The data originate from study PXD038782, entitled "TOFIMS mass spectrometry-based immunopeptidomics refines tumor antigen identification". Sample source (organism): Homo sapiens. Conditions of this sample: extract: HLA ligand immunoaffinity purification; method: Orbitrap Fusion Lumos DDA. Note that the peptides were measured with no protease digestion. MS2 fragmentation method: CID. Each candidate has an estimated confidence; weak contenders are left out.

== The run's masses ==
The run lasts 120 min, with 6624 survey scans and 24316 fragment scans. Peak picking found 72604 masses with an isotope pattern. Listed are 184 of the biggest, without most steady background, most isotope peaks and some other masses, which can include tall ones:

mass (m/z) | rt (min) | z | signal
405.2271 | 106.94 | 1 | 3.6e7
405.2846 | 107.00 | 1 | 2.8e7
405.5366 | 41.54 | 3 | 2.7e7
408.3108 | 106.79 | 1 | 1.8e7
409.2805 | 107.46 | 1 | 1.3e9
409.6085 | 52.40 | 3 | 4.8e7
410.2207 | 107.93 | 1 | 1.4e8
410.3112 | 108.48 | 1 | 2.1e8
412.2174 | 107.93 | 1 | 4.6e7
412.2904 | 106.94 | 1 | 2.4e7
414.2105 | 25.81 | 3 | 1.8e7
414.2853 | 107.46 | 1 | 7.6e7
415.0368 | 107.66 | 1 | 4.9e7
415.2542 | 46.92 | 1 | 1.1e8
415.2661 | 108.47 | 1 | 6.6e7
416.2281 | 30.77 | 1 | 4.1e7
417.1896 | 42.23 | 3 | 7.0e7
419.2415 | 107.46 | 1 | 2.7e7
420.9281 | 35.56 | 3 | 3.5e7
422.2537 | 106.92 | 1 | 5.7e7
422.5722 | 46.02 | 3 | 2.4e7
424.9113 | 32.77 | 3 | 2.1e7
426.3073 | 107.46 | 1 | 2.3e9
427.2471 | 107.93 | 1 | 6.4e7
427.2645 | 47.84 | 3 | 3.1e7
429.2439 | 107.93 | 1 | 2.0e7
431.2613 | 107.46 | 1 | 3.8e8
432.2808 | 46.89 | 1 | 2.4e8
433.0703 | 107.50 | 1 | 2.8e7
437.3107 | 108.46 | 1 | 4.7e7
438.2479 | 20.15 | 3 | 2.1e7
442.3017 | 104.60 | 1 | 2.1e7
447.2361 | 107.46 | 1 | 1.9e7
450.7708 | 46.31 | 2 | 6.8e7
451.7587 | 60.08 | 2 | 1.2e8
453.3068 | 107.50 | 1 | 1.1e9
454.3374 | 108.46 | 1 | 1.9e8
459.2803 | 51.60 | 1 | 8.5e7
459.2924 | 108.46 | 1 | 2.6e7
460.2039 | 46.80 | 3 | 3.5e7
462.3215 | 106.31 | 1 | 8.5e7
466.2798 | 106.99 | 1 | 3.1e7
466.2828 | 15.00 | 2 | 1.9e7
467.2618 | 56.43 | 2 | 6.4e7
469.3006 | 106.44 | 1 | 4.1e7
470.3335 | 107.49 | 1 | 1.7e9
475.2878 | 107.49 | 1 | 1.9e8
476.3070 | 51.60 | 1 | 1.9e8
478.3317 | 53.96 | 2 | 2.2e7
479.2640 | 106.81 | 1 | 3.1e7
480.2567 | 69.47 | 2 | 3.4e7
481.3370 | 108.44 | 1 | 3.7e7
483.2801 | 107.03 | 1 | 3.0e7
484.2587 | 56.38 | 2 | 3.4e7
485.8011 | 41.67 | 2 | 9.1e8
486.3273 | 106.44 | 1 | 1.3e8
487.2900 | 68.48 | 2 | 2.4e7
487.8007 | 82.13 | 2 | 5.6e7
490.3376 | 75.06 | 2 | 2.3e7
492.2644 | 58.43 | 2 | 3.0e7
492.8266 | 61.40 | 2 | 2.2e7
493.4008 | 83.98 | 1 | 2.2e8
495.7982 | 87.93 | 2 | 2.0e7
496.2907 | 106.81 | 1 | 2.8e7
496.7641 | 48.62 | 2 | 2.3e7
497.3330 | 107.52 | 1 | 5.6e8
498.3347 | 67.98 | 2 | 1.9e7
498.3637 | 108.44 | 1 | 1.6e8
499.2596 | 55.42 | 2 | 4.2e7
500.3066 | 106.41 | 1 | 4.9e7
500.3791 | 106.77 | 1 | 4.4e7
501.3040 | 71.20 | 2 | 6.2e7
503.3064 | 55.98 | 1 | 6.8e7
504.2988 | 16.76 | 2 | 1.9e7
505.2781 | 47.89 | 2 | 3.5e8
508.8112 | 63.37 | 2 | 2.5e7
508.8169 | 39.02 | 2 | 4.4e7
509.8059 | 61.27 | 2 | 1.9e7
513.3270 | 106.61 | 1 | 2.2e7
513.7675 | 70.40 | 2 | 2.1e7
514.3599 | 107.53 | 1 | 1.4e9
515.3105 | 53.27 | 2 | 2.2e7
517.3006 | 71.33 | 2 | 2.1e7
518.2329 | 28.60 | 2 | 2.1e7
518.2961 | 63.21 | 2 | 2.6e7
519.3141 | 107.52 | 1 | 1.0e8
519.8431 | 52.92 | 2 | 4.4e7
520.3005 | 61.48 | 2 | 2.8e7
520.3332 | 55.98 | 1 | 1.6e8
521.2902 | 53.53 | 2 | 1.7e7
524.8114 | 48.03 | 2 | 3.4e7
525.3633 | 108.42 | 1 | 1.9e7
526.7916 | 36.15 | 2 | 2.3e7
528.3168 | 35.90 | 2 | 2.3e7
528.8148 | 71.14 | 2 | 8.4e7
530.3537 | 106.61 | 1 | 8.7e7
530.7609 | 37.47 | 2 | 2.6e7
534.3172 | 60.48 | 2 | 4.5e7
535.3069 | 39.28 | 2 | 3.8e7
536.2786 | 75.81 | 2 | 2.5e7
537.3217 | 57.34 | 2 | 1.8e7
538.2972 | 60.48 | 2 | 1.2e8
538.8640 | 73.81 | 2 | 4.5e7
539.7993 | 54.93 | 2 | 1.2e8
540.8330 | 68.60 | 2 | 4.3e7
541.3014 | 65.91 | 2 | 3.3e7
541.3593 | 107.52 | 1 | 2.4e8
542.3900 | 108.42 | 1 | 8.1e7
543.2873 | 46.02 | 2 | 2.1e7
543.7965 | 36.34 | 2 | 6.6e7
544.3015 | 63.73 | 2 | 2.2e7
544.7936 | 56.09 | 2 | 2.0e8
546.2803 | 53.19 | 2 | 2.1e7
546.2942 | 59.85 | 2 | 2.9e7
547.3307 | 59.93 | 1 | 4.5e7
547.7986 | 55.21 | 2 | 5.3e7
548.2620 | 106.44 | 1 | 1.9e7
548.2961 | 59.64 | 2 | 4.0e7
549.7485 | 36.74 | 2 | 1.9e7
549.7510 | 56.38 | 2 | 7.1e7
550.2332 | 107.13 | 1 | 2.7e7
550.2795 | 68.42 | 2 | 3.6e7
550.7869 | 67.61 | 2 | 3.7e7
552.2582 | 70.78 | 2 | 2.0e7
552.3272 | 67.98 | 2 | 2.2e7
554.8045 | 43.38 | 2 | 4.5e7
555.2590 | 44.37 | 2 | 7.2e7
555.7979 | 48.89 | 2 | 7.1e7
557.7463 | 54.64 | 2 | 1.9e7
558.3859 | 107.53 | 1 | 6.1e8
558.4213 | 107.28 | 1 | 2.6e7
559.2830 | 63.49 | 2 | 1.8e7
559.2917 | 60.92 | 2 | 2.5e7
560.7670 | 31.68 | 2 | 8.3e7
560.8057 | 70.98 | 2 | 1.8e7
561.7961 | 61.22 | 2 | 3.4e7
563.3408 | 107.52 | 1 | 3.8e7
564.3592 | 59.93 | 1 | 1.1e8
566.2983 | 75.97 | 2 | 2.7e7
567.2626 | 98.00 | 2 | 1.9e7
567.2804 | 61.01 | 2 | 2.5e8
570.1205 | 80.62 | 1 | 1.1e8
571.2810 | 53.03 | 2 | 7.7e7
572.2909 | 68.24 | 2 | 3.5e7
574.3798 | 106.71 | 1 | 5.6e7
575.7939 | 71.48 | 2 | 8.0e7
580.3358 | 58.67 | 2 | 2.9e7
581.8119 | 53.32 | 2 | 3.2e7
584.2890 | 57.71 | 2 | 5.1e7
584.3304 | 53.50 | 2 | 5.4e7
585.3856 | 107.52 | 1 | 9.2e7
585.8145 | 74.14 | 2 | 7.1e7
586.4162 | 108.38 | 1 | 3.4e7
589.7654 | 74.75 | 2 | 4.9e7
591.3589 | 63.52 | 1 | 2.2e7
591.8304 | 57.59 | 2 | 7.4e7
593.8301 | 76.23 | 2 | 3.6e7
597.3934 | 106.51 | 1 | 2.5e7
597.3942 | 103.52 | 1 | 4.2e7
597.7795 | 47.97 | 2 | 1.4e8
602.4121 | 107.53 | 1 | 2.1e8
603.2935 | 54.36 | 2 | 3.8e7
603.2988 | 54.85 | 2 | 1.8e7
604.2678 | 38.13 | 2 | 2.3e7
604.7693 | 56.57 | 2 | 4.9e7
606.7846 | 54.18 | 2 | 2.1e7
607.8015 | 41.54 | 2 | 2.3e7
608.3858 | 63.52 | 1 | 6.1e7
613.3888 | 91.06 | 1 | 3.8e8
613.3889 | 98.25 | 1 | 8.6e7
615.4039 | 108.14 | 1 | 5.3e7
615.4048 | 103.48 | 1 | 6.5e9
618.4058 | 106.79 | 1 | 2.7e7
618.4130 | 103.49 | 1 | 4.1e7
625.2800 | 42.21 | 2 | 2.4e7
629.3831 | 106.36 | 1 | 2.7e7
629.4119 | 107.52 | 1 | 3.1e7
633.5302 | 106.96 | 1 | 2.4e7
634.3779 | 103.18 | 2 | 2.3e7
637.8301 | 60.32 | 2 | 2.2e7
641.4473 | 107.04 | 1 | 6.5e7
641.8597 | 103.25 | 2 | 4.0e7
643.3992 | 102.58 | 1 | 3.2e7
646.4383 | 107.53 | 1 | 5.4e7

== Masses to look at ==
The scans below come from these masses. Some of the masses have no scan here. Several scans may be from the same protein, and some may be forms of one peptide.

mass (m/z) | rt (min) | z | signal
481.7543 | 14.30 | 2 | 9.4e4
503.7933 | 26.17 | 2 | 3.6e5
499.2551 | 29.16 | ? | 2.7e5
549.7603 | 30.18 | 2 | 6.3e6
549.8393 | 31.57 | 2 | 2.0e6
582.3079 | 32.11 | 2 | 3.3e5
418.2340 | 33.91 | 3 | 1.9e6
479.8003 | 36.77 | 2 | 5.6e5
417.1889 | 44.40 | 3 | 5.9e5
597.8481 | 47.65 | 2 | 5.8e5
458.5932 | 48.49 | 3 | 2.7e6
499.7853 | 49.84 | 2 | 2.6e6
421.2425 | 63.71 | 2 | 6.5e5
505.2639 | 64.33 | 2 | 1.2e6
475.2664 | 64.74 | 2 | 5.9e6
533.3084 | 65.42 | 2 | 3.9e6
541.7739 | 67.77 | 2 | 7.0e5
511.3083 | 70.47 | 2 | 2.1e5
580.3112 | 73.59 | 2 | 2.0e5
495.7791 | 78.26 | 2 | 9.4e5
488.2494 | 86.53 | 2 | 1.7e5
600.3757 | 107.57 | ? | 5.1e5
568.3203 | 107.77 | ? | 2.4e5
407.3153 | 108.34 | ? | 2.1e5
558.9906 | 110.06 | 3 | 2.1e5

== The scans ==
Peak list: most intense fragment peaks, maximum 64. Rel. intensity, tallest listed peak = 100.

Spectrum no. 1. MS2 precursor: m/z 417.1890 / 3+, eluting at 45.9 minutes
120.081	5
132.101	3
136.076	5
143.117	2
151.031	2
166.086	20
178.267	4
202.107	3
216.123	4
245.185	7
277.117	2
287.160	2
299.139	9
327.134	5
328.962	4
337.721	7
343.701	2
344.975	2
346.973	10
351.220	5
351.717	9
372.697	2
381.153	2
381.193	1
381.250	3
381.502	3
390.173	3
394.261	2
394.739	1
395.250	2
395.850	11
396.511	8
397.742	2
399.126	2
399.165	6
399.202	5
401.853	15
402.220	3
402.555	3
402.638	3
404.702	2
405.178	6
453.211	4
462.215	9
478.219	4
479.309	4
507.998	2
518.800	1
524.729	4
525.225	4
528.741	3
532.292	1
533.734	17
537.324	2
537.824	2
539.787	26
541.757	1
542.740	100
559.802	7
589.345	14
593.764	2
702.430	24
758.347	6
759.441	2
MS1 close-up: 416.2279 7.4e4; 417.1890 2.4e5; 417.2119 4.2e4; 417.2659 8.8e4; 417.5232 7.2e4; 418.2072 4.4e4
Fragment matches:
166.086	y_1+ +F
404.702	y_6++
462.215	y_7++ +D
327.134	b_2+ +YY
478.219	b_7++
542.740	b_8++ +E
277.117	y_2-H2O+
453.211	y_7-H2O++
533.734	b_8-H2O++
299.139	a_2+
120.081	imm F
136.076	imm Y
Suggested sequence: YYDKHFTEF, probability 99%

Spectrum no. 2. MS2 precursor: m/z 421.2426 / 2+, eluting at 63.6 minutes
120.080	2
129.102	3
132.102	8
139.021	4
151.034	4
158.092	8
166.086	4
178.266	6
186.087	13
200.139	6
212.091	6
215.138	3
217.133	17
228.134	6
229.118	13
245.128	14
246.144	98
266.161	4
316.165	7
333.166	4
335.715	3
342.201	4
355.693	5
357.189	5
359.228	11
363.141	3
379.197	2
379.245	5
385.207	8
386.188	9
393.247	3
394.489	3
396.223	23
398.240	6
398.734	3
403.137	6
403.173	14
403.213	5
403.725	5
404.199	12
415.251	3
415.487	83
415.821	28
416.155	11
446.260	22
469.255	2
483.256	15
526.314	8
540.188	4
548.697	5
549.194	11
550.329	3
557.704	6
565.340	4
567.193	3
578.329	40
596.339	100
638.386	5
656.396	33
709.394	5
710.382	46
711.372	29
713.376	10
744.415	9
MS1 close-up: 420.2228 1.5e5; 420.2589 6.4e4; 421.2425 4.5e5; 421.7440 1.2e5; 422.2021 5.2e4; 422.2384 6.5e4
Fragment matches:
132.102	y_1+ +I
246.144	y_2+ +N
359.228	y_3+ +I
446.260	y_4+ +S
656.396	y_6+ +PL
186.087	b_2+ +NA
396.223	b_4+ +PL
483.256	b_5+ +S
596.339	b_6+ +I
710.382	b_7+ +N
228.134	y_2-H2O+
229.118	y_2-NH3+
342.201	y_3-NH3+
638.386	y_6-H2O+
379.197	b_4-NH3+
578.329	b_6-H2O+
158.092	a_2+
Suggested sequence: NAPLSINI, probability 99%

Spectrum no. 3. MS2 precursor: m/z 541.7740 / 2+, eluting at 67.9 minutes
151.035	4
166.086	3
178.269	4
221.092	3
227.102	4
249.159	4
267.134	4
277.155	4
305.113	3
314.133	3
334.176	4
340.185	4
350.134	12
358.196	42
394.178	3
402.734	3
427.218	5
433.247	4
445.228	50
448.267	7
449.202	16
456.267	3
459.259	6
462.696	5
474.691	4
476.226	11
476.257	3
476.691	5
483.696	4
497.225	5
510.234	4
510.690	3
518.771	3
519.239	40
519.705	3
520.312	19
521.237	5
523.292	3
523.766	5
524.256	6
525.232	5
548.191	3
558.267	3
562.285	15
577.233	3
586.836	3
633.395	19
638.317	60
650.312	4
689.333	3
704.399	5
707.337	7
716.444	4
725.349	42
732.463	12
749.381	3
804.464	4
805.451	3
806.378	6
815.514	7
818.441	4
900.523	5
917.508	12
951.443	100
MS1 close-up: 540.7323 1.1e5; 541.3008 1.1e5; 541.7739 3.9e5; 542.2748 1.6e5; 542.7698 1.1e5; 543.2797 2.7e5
Fragment matches:
358.196	y_3+ +PEI
445.228	y_4+ +S
525.232	b_4+
638.317	b_5+ +L
725.349	b_6+ +S
951.443	b_8+ +PE
340.185	y_3-H2O+
427.218	y_4-H2O+
707.337	b_6-H2O+
334.176	a_3+
227.102	internal PE
249.159	internal YL-CO
277.155	internal YL
314.133	internal SPE
Suggested sequence: TPYYLSPEI, probability 98%

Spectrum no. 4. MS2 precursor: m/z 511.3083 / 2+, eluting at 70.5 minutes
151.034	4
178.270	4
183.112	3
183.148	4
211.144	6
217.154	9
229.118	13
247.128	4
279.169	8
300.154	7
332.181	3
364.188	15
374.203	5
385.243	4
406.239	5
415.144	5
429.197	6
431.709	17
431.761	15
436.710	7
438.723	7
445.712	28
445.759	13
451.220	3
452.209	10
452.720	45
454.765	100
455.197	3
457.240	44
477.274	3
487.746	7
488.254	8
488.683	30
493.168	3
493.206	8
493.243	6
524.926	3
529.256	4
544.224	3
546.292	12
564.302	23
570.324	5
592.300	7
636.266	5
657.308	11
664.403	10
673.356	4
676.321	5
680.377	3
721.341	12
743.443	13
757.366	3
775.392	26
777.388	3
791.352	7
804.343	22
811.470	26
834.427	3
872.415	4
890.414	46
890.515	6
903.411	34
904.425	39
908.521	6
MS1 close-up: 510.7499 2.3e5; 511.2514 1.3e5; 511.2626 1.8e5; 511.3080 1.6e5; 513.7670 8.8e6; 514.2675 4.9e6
Fragment matches:
279.169	y_2+ +FL
664.403	y_6+
811.470	y_7+ +F
406.239	y_7++
908.521	y_8+ +P
454.765	y_8++
211.144	b_2+ +LP
743.443	b_7+
890.515	b_8+ +F
445.759	b_8++
183.148	a_2+
Suggested sequence: LPFSKGIFL, probability 98%
Likely co-fragmented peptide: DAIEDLM[+15.9949]VV, charge 2, m/z 510.75; its peaks: y_2+ 217.154, b_3+ 300.154, y_3+ 364.188, b_4+ 429.197, y_4+ 477.274, b_5+ 544.224, y_5+ 592.300, b_6+ 657.308, y_6+ 721.341, b_7+ 804.343, y_7+ 834.427, b_8+ 903.411

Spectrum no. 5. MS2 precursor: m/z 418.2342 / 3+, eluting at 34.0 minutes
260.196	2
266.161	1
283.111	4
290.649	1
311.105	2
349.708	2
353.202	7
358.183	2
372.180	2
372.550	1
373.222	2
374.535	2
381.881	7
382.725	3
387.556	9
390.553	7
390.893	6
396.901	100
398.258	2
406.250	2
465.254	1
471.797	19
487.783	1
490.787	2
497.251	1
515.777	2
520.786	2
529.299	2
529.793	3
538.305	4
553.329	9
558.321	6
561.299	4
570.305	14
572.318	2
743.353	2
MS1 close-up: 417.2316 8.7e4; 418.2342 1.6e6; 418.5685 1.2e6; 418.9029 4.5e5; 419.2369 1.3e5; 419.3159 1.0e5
Fragment matches:
260.196	y_2+ +KL
471.797	y_7++
553.329	y_8++ +Y
311.105	b_2+ +M[+15.9949]Y
290.649	b_4++ +IR
743.353	b_5+ +Y
372.180	b_5++
497.251	b_7++ +IH
561.299	b_8++ +K
283.111	a_2+
396.901	p-CH4SO+++
Suggested sequence: M[+15.9949]YIRYIHKL, probability 99%

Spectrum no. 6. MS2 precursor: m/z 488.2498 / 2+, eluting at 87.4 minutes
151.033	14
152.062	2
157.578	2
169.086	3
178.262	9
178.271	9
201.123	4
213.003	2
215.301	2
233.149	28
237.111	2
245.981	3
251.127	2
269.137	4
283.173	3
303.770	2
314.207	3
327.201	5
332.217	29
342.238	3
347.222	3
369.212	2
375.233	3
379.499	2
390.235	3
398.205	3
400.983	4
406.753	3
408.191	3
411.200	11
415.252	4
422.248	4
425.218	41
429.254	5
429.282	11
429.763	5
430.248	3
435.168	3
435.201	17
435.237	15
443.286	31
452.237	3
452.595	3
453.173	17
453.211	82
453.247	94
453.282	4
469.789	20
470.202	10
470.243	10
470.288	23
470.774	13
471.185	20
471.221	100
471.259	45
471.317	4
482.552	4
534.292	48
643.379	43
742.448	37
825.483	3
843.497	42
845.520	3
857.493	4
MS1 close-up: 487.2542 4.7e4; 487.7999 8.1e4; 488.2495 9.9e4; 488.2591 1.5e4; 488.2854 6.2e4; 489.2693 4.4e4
Fragment matches: -
Suggested sequence: unassigned

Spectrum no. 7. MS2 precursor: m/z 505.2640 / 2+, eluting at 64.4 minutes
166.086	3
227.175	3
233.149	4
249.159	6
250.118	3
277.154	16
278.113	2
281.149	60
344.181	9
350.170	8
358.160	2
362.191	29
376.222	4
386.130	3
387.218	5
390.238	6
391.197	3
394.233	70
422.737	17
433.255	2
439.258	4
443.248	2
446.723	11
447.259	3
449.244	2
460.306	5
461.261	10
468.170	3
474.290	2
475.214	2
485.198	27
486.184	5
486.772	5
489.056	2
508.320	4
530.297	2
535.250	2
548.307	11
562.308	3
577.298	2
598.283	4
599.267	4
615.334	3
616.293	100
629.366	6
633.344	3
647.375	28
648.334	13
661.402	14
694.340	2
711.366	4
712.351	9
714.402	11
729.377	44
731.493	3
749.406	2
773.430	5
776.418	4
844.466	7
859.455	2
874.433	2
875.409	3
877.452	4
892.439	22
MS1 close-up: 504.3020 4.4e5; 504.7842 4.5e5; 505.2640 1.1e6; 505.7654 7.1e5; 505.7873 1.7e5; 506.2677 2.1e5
Fragment matches:
281.149	y_2+ +YV
394.233	y_3+ +I
616.293	b_6+
729.377	b_7+ +I
892.439	b_8+ +Y
386.130	b_4-H2O+
485.198	b_5-H2O+
486.184	b_5-NH3+
598.283	b_6-H2O+
599.267	b_6-NH3+
711.366	b_7-H2O+
712.351	b_7-NH3+
874.433	b_8-H2O+
875.409	b_8-NH3+
227.175	internal II
390.238	internal IIY
Suggested sequence: SNSDVIIYV, probability 90%
Likely co-fragmented peptide: IYVATVETL, charge 2, m/z 504.78; its peaks: y_2+ 233.149, b_2+ 277.154, y_3+ 362.191, b_3+ 376.222, b_4+ 447.259, y_4+ 461.261, b_5+ 548.307, y_5+ 562.308, y_6+ 633.344, b_6+ 647.375, b_7+ 776.418

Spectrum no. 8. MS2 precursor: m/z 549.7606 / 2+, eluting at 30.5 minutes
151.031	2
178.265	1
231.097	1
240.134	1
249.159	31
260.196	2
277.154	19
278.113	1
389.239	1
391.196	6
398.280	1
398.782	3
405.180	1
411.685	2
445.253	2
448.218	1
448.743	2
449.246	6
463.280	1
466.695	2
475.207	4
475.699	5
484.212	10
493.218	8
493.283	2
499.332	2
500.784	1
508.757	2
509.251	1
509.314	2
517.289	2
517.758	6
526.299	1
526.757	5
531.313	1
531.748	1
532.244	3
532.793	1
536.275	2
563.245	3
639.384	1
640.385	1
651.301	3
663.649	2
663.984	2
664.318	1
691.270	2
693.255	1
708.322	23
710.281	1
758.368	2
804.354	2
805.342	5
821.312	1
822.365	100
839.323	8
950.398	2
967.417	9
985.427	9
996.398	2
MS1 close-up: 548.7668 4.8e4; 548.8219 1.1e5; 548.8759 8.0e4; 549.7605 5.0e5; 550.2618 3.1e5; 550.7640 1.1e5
Fragment matches:
260.196	y_2+ +KI
389.239	y_3+ +E
536.275	y_4+ +M[+15.9949]
651.301	y_5+ +D
708.322	y_6+ +G
822.365	y_7+ +N
411.685	y_7++
985.427	y_8+ +Y
493.218	y_8++
277.154	b_2+ +IY
391.196	b_3+ +N
448.218	b_4+ +G
563.245	b_5+ +D
710.281	b_6+ +M[+15.9949]
839.323	b_7+ +E
967.417	b_8+ +K
484.212	b_8++
758.368	y_7-CH4SO+
804.354	y_7-H2O+
805.342	y_7-NH3+
693.255	b_6-NH3+
821.312	b_7-H2O+
950.398	b_8-NH3+
475.207	b_8-H2O++
475.699	b_8-NH3++
249.159	a_2+
517.758	p-CH4SO++
278.113	internal YN
405.180	internal M[+15.9949]EK
Suggested sequence: IYNGDM[+15.9949]EKI, probability 99%

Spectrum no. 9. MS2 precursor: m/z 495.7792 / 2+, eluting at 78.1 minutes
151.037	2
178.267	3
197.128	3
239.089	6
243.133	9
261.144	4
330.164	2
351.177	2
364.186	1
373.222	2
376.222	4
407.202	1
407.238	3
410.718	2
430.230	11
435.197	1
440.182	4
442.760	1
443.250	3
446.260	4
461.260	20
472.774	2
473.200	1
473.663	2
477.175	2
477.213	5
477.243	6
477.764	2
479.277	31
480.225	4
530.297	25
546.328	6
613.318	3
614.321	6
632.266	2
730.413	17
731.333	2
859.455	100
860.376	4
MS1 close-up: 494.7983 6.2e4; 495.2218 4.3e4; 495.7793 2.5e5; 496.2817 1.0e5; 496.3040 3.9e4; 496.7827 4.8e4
Fragment matches:
261.144	y_2+ +EI
461.260	y_4+ +SL
197.128	b_2+ +VP
530.297	b_5+ +YGL
730.413	b_7+ +SL
859.455	b_8+ +E
243.133	y_2-H2O+
443.250	y_4-H2O+
330.164	internal SLE
Suggested sequence: VPYGLSLEI, probability 98%

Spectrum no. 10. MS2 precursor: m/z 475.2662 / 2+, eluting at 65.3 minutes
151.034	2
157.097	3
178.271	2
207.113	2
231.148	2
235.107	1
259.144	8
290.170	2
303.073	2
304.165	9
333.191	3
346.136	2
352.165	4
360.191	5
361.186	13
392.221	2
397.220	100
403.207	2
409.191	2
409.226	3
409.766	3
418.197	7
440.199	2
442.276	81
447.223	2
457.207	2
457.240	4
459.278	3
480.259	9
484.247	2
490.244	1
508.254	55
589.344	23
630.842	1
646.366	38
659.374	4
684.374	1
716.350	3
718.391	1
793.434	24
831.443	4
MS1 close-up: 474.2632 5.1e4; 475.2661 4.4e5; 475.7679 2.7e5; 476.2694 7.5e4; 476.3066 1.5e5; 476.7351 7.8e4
Fragment matches:
442.276	y_4+
589.344	y_5+ +F
646.366	y_6+ +G
793.434	y_7+ +F
397.220	y_7++
157.097	b_2+ +GV
304.165	b_3+ +F
361.186	b_4+ +G
508.254	b_5+ +F
718.391	b_7+ +PL
490.244	b_5-H2O+
333.191	a_4+
480.259	a_5+
352.165	internal FGF
Suggested sequence: GVFGFPLGR, probability 99%

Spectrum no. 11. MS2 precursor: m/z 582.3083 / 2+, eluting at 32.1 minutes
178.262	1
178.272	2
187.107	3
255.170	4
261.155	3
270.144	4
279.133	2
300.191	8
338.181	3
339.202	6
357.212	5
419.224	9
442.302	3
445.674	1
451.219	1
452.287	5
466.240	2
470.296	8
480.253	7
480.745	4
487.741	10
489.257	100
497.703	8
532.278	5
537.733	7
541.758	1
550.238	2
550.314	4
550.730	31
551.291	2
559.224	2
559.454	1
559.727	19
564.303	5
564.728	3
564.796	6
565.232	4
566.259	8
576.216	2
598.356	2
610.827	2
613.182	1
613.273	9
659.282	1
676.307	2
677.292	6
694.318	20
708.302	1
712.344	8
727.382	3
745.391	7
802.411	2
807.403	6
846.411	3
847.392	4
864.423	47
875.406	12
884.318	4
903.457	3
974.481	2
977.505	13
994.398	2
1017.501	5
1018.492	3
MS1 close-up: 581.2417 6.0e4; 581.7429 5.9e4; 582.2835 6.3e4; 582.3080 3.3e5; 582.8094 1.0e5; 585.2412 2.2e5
Fragment matches:
261.155	y_2+ +NK
419.224	y_4+ +GT
566.259	y_5+ +M[+15.9949]
694.318	y_6+ +Q
807.403	y_7+ +L
864.423	y_8+ +G
977.505	y_9+ +I
489.257	y_9++
187.107	b_2+ +SV
300.191	b_3+ +I
357.212	b_4+ +G
470.296	b_5+ +L
598.356	b_6+ +Q
745.391	b_7+ +M[+15.9949]
802.411	b_8+ +G
903.457	b_9+ +T
1017.501	b_10+ +N
676.307	y_6-H2O+
677.292	y_6-NH3+
846.411	y_8-H2O+
847.392	y_8-NH3+
480.253	y_9-H2O++
480.745	y_9-NH3++
339.202	b_4-H2O+
452.287	b_5-H2O+
727.382	b_7-H2O+
442.302	a_5+
Suggested sequence: SVIGLQM[+15.9949]GTNK, probability 99%

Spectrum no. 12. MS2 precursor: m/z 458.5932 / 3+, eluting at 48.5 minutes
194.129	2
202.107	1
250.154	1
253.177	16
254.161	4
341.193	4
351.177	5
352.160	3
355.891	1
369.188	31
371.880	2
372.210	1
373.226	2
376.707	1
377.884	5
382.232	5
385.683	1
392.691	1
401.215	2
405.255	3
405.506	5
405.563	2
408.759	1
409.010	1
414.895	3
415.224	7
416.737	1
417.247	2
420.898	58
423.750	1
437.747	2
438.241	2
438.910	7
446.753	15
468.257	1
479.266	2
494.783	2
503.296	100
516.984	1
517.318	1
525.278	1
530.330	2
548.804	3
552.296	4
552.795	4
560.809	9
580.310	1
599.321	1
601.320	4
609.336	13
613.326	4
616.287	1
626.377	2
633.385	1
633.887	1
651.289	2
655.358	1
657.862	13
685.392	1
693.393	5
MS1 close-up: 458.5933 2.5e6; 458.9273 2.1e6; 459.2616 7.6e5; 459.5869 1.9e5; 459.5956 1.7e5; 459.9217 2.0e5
Fragment matches:
417.247	y_3+ +REL
530.330	y_4+ +L
693.393	y_5+ +Y
503.296	y_8++ +VGR
560.809	y_9++ +D
609.336	y_10++ +P
254.161	b_2+ +RP
369.188	b_3+ +D
468.257	b_4+ +V
525.278	b_5+ +G
341.193	b_6++ +R
479.266	b_8++ +YL
416.737	y_6-NH3++
494.783	y_8-NH3++
552.296	y_9-NH3++
351.177	b_3-H2O+
352.160	b_3-NH3+
548.804	b_9-NH3++
613.326	b_10-NH3++
552.795	y_9-NH3++ iso1
Suggested sequence: RPDVGRYLREL, probability 99%

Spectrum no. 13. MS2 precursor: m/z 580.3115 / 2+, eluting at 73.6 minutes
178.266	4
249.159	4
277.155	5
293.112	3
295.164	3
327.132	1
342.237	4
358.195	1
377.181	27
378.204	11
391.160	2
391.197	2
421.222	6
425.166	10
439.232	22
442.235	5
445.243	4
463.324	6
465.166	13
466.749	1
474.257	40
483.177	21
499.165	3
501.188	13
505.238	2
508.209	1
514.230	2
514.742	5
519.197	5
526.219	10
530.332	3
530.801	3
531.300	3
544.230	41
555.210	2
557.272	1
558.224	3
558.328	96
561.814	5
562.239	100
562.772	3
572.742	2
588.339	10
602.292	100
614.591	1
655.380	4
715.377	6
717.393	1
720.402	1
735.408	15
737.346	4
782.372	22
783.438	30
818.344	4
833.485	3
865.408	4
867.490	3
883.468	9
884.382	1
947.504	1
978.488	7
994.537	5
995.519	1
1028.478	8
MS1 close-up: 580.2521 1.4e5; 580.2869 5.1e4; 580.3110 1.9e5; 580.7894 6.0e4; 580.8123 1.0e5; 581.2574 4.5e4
Fragment matches:
377.181	y_3+ +PNF
505.238	y_4+ +Q
602.292	y_5+ +P
715.377	y_6+ +L
883.468	y_8+ +PA
277.155	b_2+ +IY
445.243	b_4+ +PA
558.328	b_5+ +L
655.380	b_6+ +P
783.438	b_7+ +Q
994.537	b_9+ +PN
249.159	a_2+
530.332	a_5+
Suggested sequence: IYPALPQPNF, probability 99%
Likely co-fragmented peptide: IYTPIFNEY, charge 2, m/z 580.29; its peaks: b_3+ 378.204, y_3+ 425.166, b_5+ 588.339, b_6+ 735.408, y_6+ 782.372, b_8+ 978.488

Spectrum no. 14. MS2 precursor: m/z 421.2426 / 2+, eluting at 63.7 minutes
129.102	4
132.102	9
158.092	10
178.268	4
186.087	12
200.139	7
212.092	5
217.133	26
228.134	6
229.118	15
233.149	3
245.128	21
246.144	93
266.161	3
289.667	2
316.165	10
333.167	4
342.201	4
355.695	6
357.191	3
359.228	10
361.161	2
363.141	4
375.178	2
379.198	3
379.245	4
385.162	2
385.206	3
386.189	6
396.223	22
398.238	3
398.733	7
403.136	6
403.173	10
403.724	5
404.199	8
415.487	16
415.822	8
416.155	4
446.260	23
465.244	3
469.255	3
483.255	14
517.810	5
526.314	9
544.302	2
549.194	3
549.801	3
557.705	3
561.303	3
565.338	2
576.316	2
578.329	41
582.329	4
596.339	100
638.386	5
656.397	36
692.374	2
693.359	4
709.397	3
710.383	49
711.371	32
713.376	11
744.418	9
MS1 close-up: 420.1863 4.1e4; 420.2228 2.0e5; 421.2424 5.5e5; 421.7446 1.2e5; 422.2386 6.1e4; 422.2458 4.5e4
The same precursor as scan 2 and at about the same time. Recurring here: scan 2's b_5+, b_6+, b_7+, y_1+, y_2+, y_3+, y_4+ and y_6+.
Fragment matches:
132.102	y_1+ +I
246.144	y_2+ +N
359.228	y_3+ +I
446.260	y_4+ +S
656.397	y_6+ +PL
186.087	b_2+ +NA
396.223	b_4+ +PL
483.255	b_5+ +S
596.339	b_6+ +I
710.383	b_7+ +N
228.134	y_2-H2O+
229.118	y_2-NH3+
342.201	y_3-NH3+
638.386	y_6-H2O+
379.198	b_4-NH3+
465.244	b_5-H2O+
578.329	b_6-H2O+
692.374	b_7-H2O+
693.359	b_7-NH3+
158.092	a_2+
Suggested sequence: NAPLSINI, probability 99%

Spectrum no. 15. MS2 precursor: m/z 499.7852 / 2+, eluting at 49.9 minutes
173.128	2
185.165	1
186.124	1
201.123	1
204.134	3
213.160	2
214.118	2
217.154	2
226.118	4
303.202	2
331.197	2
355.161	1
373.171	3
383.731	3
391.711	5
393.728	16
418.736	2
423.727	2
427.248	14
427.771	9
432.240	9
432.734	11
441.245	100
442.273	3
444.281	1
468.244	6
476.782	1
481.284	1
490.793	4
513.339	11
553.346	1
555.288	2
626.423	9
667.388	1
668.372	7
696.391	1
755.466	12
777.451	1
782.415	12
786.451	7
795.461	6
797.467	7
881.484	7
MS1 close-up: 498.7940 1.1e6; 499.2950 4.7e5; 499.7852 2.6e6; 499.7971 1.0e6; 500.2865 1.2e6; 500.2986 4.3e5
Fragment matches:
217.154	y_2+ +VV
331.197	y_3+ +N
444.281	y_4+ +I
442.273	y_8++
555.288	b_5+
668.372	b_6+ +I
782.415	b_7+ +N
391.711	b_7++
881.484	b_8+ +V
441.245	b_8++
226.118	b_4-NH3++
432.240	b_8-H2O++
432.734	b_8-NH3++
173.128	internal SI-CO
186.124	internal NV-CO
201.123	internal SI
214.118	internal NV
553.346	internal PRVSI
667.388	internal PRVSIN
Suggested sequence: DPRVSINVV, probability 99%
Likely co-fragmented peptide: GSVELPIVGK, charge 2, m/z 499.80; its peaks: y_2+ 204.134, y_3+ 303.202, b_4+ 373.171, y_5+ 513.339, y_6+ 626.423, b_7+ 696.391, y_7+ 755.466, b_8+ 795.461

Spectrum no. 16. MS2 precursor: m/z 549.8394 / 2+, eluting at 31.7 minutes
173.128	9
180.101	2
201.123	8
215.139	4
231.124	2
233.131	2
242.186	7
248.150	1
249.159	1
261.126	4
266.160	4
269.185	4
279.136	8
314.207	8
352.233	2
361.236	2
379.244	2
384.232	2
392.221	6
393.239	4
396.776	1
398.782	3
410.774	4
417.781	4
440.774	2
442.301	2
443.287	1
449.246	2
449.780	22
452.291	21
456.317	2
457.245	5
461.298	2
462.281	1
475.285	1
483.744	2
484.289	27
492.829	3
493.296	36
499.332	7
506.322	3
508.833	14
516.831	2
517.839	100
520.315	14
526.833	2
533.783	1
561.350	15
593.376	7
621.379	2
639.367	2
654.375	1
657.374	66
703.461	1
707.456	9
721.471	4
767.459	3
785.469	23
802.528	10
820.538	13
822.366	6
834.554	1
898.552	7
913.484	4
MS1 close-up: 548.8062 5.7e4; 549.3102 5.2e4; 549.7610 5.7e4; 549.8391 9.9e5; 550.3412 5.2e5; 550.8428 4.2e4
Fragment matches:
279.136	y_2+ +M[+15.9949]L
392.221	y_3+ +I
520.315	y_4+ +K
657.374	y_5+ +H
785.469	y_6+ +K
393.239	y_6++
898.552	y_7+ +I
449.780	y_7++
506.322	y_8++ +L
201.123	b_2+ +SL
314.207	b_3+ +I
442.301	b_4+ +K
707.456	b_6+ +HK
820.538	b_7+ +I
410.774	b_7++
484.289	b_8++ +M[+15.9949]
215.139	y_2-CH4SO+
261.126	y_2-H2O+
456.317	y_4-CH4SO+
593.376	y_5-CH4SO+
721.471	y_6-CH4SO+
834.554	y_7-CH4SO+
417.781	y_7-CH4SO++
561.350	b_5-H2O+
802.528	b_7-H2O+
475.285	b_8-H2O++
173.128	a_2+
517.839	p-CH4SO++
242.186	internal IK
266.160	internal KH
379.244	internal IKH
Suggested sequence: SLIKHKIM[+15.9949]L, probability 99%

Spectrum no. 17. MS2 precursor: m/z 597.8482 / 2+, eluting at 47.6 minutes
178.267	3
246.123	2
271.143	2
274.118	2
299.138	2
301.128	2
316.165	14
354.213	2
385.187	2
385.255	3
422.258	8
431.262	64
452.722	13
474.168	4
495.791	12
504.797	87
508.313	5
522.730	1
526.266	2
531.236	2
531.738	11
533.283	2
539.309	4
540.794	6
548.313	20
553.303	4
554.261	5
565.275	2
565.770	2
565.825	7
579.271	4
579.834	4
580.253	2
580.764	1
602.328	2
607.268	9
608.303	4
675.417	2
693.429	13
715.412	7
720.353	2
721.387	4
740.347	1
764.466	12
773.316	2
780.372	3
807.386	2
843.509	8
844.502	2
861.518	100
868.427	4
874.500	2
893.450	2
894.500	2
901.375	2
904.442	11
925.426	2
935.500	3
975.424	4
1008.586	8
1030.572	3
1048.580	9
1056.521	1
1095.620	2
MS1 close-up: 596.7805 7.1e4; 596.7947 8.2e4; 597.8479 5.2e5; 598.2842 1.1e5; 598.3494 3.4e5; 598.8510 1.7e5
Fragment matches:
508.313	y_4+
693.429	y_6+ +GK
764.466	y_7+ +A
861.518	y_8+ +P
431.262	y_8++
1008.586	y_9+ +F
504.797	y_9++
1095.620	y_10+ +S
548.313	y_10++
935.500	b_9+
1048.580	b_10+ +I
675.417	y_6-H2O+
843.509	y_8-H2O+
422.258	y_8-H2O++
495.791	y_9-H2O++
539.309	y_10-H2O++
316.165	b_3-H2O+
1030.572	b_10-H2O+
354.213	internal PAGK
602.328	internal PAGKFT
Suggested sequence: VSFPAGKFTIK, probability 99%
Likely co-fragmented peptide: YYM[+15.9949]IGEQKF, charge 2, m/z 597.78; its peaks: b_3+ 474.168, y_5+ 608.303, y_6+ 721.387, b_6+ 773.316, y_7+ 868.427, b_7+ 901.375

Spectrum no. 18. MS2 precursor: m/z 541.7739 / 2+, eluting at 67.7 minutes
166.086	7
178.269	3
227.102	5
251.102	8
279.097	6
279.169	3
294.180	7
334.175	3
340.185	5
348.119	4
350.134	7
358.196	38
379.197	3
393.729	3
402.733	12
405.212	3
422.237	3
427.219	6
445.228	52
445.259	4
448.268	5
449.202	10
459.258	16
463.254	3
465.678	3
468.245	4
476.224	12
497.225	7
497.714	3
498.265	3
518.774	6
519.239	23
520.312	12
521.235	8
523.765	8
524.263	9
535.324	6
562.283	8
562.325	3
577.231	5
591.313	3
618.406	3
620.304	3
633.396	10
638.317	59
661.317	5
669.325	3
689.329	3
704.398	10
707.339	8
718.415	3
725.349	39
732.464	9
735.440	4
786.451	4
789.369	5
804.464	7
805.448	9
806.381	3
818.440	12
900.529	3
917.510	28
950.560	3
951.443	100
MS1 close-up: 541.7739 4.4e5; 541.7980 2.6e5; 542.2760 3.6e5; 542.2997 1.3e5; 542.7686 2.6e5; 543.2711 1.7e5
The same precursor as scan 3 and at about the same time. The peaks in common include that scan's b_5+, b_6+, b_8+, y_3+ and y_4+.
Fragment matches:
358.196	y_3+ +PEI
445.228	y_4+ +S
638.317	b_5+
725.349	b_6+ +S
951.443	b_8+ +PE
340.185	y_3-H2O+
427.219	y_4-H2O+
620.304	b_5-H2O+
707.339	b_6-H2O+
334.175	a_3+
227.102	internal PE
Suggested sequence: TPYYLSPEI, probability 90%

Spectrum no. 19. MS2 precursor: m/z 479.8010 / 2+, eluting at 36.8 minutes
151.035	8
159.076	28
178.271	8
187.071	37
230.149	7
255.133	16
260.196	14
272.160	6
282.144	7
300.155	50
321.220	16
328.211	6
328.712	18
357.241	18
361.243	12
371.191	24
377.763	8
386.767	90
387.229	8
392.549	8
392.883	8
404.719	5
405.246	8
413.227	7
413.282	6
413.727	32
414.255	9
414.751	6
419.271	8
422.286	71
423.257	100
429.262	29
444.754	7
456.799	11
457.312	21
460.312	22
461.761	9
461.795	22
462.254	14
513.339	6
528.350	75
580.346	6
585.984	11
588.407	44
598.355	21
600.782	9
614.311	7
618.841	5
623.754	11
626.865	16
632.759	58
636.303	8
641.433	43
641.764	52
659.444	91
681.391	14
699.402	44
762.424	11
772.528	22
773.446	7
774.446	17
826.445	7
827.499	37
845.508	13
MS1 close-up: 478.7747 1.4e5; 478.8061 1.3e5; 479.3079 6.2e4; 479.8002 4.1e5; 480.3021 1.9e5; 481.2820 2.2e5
Fragment matches:
260.196	y_2+ +KI
361.243	y_3+ +T
460.312	y_4+ +V
588.407	y_5+ +K
659.444	y_6+ +A
772.528	y_7+ +L
386.767	y_7++
422.286	y_8++ +A
187.071	b_2+ +DA
300.155	b_3+ +L
371.191	b_4+ +A
598.355	b_6+ +KV
699.402	b_7+ +T
827.499	b_8+ +K
414.255	b_8++
641.433	y_6-H2O+
321.220	y_6-H2O++
377.763	y_7-H2O++
413.282	y_8-H2O++
282.144	b_3-H2O+
580.346	b_6-H2O+
681.391	b_7-H2O+
405.246	b_8-H2O++
159.076	a_2+
272.160	a_3+
230.149	internal TK
457.312	internal KVTK
Suggested sequence: DALAKVTKI, probability 99%

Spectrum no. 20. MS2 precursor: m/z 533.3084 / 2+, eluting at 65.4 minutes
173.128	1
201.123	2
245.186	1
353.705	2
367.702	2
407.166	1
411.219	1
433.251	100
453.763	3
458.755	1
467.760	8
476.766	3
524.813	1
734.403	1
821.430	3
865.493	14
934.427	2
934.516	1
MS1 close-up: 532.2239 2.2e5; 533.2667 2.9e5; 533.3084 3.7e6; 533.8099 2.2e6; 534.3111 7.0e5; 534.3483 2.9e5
Fragment matches:
245.186	y_2+ +LL
865.493	y_7+
433.251	y_7++
476.766	y_8++ +S
201.123	b_2+ +IS
821.430	b_7+
411.219	b_7++
934.516	b_8+ +L
467.760	b_8++
458.755	b_8-H2O++
173.128	a_2+
734.403	internal PGRYFL
Suggested sequence: ISPGRYFLL, probability 99%

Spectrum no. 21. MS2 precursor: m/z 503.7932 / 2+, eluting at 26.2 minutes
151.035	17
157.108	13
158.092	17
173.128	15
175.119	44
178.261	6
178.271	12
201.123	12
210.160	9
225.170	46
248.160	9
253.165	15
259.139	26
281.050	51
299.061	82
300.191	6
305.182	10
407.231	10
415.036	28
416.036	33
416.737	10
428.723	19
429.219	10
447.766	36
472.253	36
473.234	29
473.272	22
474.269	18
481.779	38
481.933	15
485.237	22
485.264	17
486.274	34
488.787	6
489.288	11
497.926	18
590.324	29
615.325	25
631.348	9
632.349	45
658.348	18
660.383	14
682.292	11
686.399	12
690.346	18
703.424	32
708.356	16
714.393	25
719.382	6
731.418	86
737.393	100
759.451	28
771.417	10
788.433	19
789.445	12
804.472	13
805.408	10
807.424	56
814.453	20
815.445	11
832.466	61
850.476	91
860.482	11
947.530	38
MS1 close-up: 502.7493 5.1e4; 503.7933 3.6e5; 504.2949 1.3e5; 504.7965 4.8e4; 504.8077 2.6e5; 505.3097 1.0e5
Fragment matches:
175.119	y_1+ +R
590.324	y_6+
737.393	y_7+ +F
850.476	y_8+ +I
632.349	b_6+
731.418	b_7+ +V
832.466	b_8+ +T
416.737	b_8++
157.108	y_1-H2O+
158.092	y_1-NH3+
259.139	y_2-NH3+
719.382	y_7-H2O+
253.165	b_2-NH3+
615.325	b_6-NH3+
714.393	b_7-NH3+
814.453	b_8-H2O+
815.445	b_8-NH3+
703.424	a_7+
804.472	a_8+
Suggested sequence: RIFSGAVTR, probability 99%

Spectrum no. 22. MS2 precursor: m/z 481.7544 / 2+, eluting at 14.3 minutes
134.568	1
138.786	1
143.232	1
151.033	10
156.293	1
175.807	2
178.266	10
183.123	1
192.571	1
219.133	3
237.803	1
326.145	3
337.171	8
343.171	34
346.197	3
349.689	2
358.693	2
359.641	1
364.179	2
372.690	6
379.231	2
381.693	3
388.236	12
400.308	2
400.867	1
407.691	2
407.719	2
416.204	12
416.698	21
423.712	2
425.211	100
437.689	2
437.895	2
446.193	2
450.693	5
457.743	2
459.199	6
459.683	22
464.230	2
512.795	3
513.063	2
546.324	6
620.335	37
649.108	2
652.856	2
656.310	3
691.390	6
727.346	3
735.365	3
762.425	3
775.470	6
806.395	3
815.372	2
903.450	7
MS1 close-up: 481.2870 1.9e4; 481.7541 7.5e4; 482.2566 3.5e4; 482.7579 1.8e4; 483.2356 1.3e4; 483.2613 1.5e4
Fragment matches:
219.133	y_2+ +SL
620.335	y_6+
735.365	y_7+ +D
806.395	y_8+ +A
343.171	b_3+ +RAD
337.171	b_6++ +SSR
372.690	b_7++ +A
416.204	b_8++ +S
326.145	b_3-NH3+
656.310	b_6-NH3+
727.346	b_7-NH3+
364.179	b_7-NH3++
407.691	b_8-NH3++
Suggested sequence: RADSSRASL, probability 98%

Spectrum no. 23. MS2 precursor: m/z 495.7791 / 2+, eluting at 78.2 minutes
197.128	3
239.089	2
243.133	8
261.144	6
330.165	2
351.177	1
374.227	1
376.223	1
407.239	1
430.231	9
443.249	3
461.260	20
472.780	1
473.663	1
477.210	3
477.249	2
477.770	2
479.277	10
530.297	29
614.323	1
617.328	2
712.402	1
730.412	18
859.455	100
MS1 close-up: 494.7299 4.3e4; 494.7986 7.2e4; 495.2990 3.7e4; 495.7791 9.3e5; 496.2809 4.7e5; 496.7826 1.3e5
Same precursor as scan 9 and at about the same time. Shared peaks include that scan's b_2+, b_5+, b_7+, b_8+, y_2+ and y_4+.
Fragment matches:
261.144	y_2+ +EI
374.227	y_3+ +L
461.260	y_4+ +S
197.128	b_2+ +VP
530.297	b_5+ +YGL
617.328	b_6+ +S
730.412	b_7+ +L
859.455	b_8+ +E
243.133	y_2-H2O+
443.249	y_4-H2O+
712.402	b_7-H2O+
330.165	internal SLE
Suggested sequence: VPYGLSLEI, probability 99%

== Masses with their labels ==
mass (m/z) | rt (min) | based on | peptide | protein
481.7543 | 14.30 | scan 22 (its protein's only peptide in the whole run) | RADSSRASL | MRPL55 (rests on one peptide)
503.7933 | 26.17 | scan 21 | RIFSGAVTR | PPP2R3A (or a close relative)
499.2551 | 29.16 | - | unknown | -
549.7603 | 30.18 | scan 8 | IYNGDM[+15.9949]EKI | BNIP3
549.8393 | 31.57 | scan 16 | SLIKHKIM[+15.9949]L | ATP6V1A
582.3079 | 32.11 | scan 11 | SVIGLQM[+15.9949]GTNK | CNN3
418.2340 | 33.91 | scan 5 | M[+15.9949]YIRYIHKL | DOCK4 (or a close relative)
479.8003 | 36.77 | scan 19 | DALAKVTKI | COG8
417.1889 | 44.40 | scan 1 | YYDKHFTEF | ATP6V1A
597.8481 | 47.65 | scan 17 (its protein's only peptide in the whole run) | VSFPAGKFTIK | PLBD2 (rests on one peptide)
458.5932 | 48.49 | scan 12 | RPDVGRYLREL | COG8
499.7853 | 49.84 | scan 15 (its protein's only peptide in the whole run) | DPRVSINVV | HMGXB3 (rests on one peptide)
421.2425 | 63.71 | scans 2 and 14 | NAPLSINI | PPP2R3A
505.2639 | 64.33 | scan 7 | SNSDVIIYV | ATP6V1A
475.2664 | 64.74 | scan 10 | GVFGFPLGR | PARP14
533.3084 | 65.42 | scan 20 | ISPGRYFLL | PARP14
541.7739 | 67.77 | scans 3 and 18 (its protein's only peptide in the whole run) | TPYYLSPEI | NEK1 (or a close relative) (rests on one peptide)
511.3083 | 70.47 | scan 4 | LPFSKGIFL | DOCK4
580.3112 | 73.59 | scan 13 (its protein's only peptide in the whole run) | IYPALPQPNF | TMLHE (rests on one peptide)
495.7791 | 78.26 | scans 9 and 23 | VPYGLSLEI | DOCK4
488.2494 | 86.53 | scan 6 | unknown | -
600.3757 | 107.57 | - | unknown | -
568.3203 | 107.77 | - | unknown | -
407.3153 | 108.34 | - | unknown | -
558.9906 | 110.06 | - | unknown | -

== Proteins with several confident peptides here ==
- Scans 1, 7 and 16: 3 peptides of V-type proton ATPase catalytic subunit A (ATP6V1A, P38606). These scans cover residues 160-168, 267-275 and 464-472 of its 617 residues.
- Scans 2, 14 and 21: 2 peptides of Serine/threonine-protein phosphatase 2A regulatory subunit B'' subunit alpha (PPP2R3A, Q06190). These scans cover residues 702-709 and 938-946 of its 1150 residues. 1 of the peptides could also come from a close relative.
- Scans 4, 5, 9 and 23: 3 peptides of Dedicator of cytokinesis protein 4 (DOCK4, Q8N1I0). These scans cover residues 21-29, 545-553 and 1198-1206 of its 1966 residues. 1 of the peptides could also come from a close relative.
- Scans 10 and 20: 2 peptides of Protein mono-ADP-ribosyltransferase PARP14 (PARP14, Q460N5). These scans cover residues 473-481 and 924-932 of its 1801 residues.
- Scans 12 and 19: 2 peptides of Conserved oligomeric Golgi complex subunit 8 (COG8, Q96MW5). These scans cover residues 43-53 and 467-475 of its 612 residues.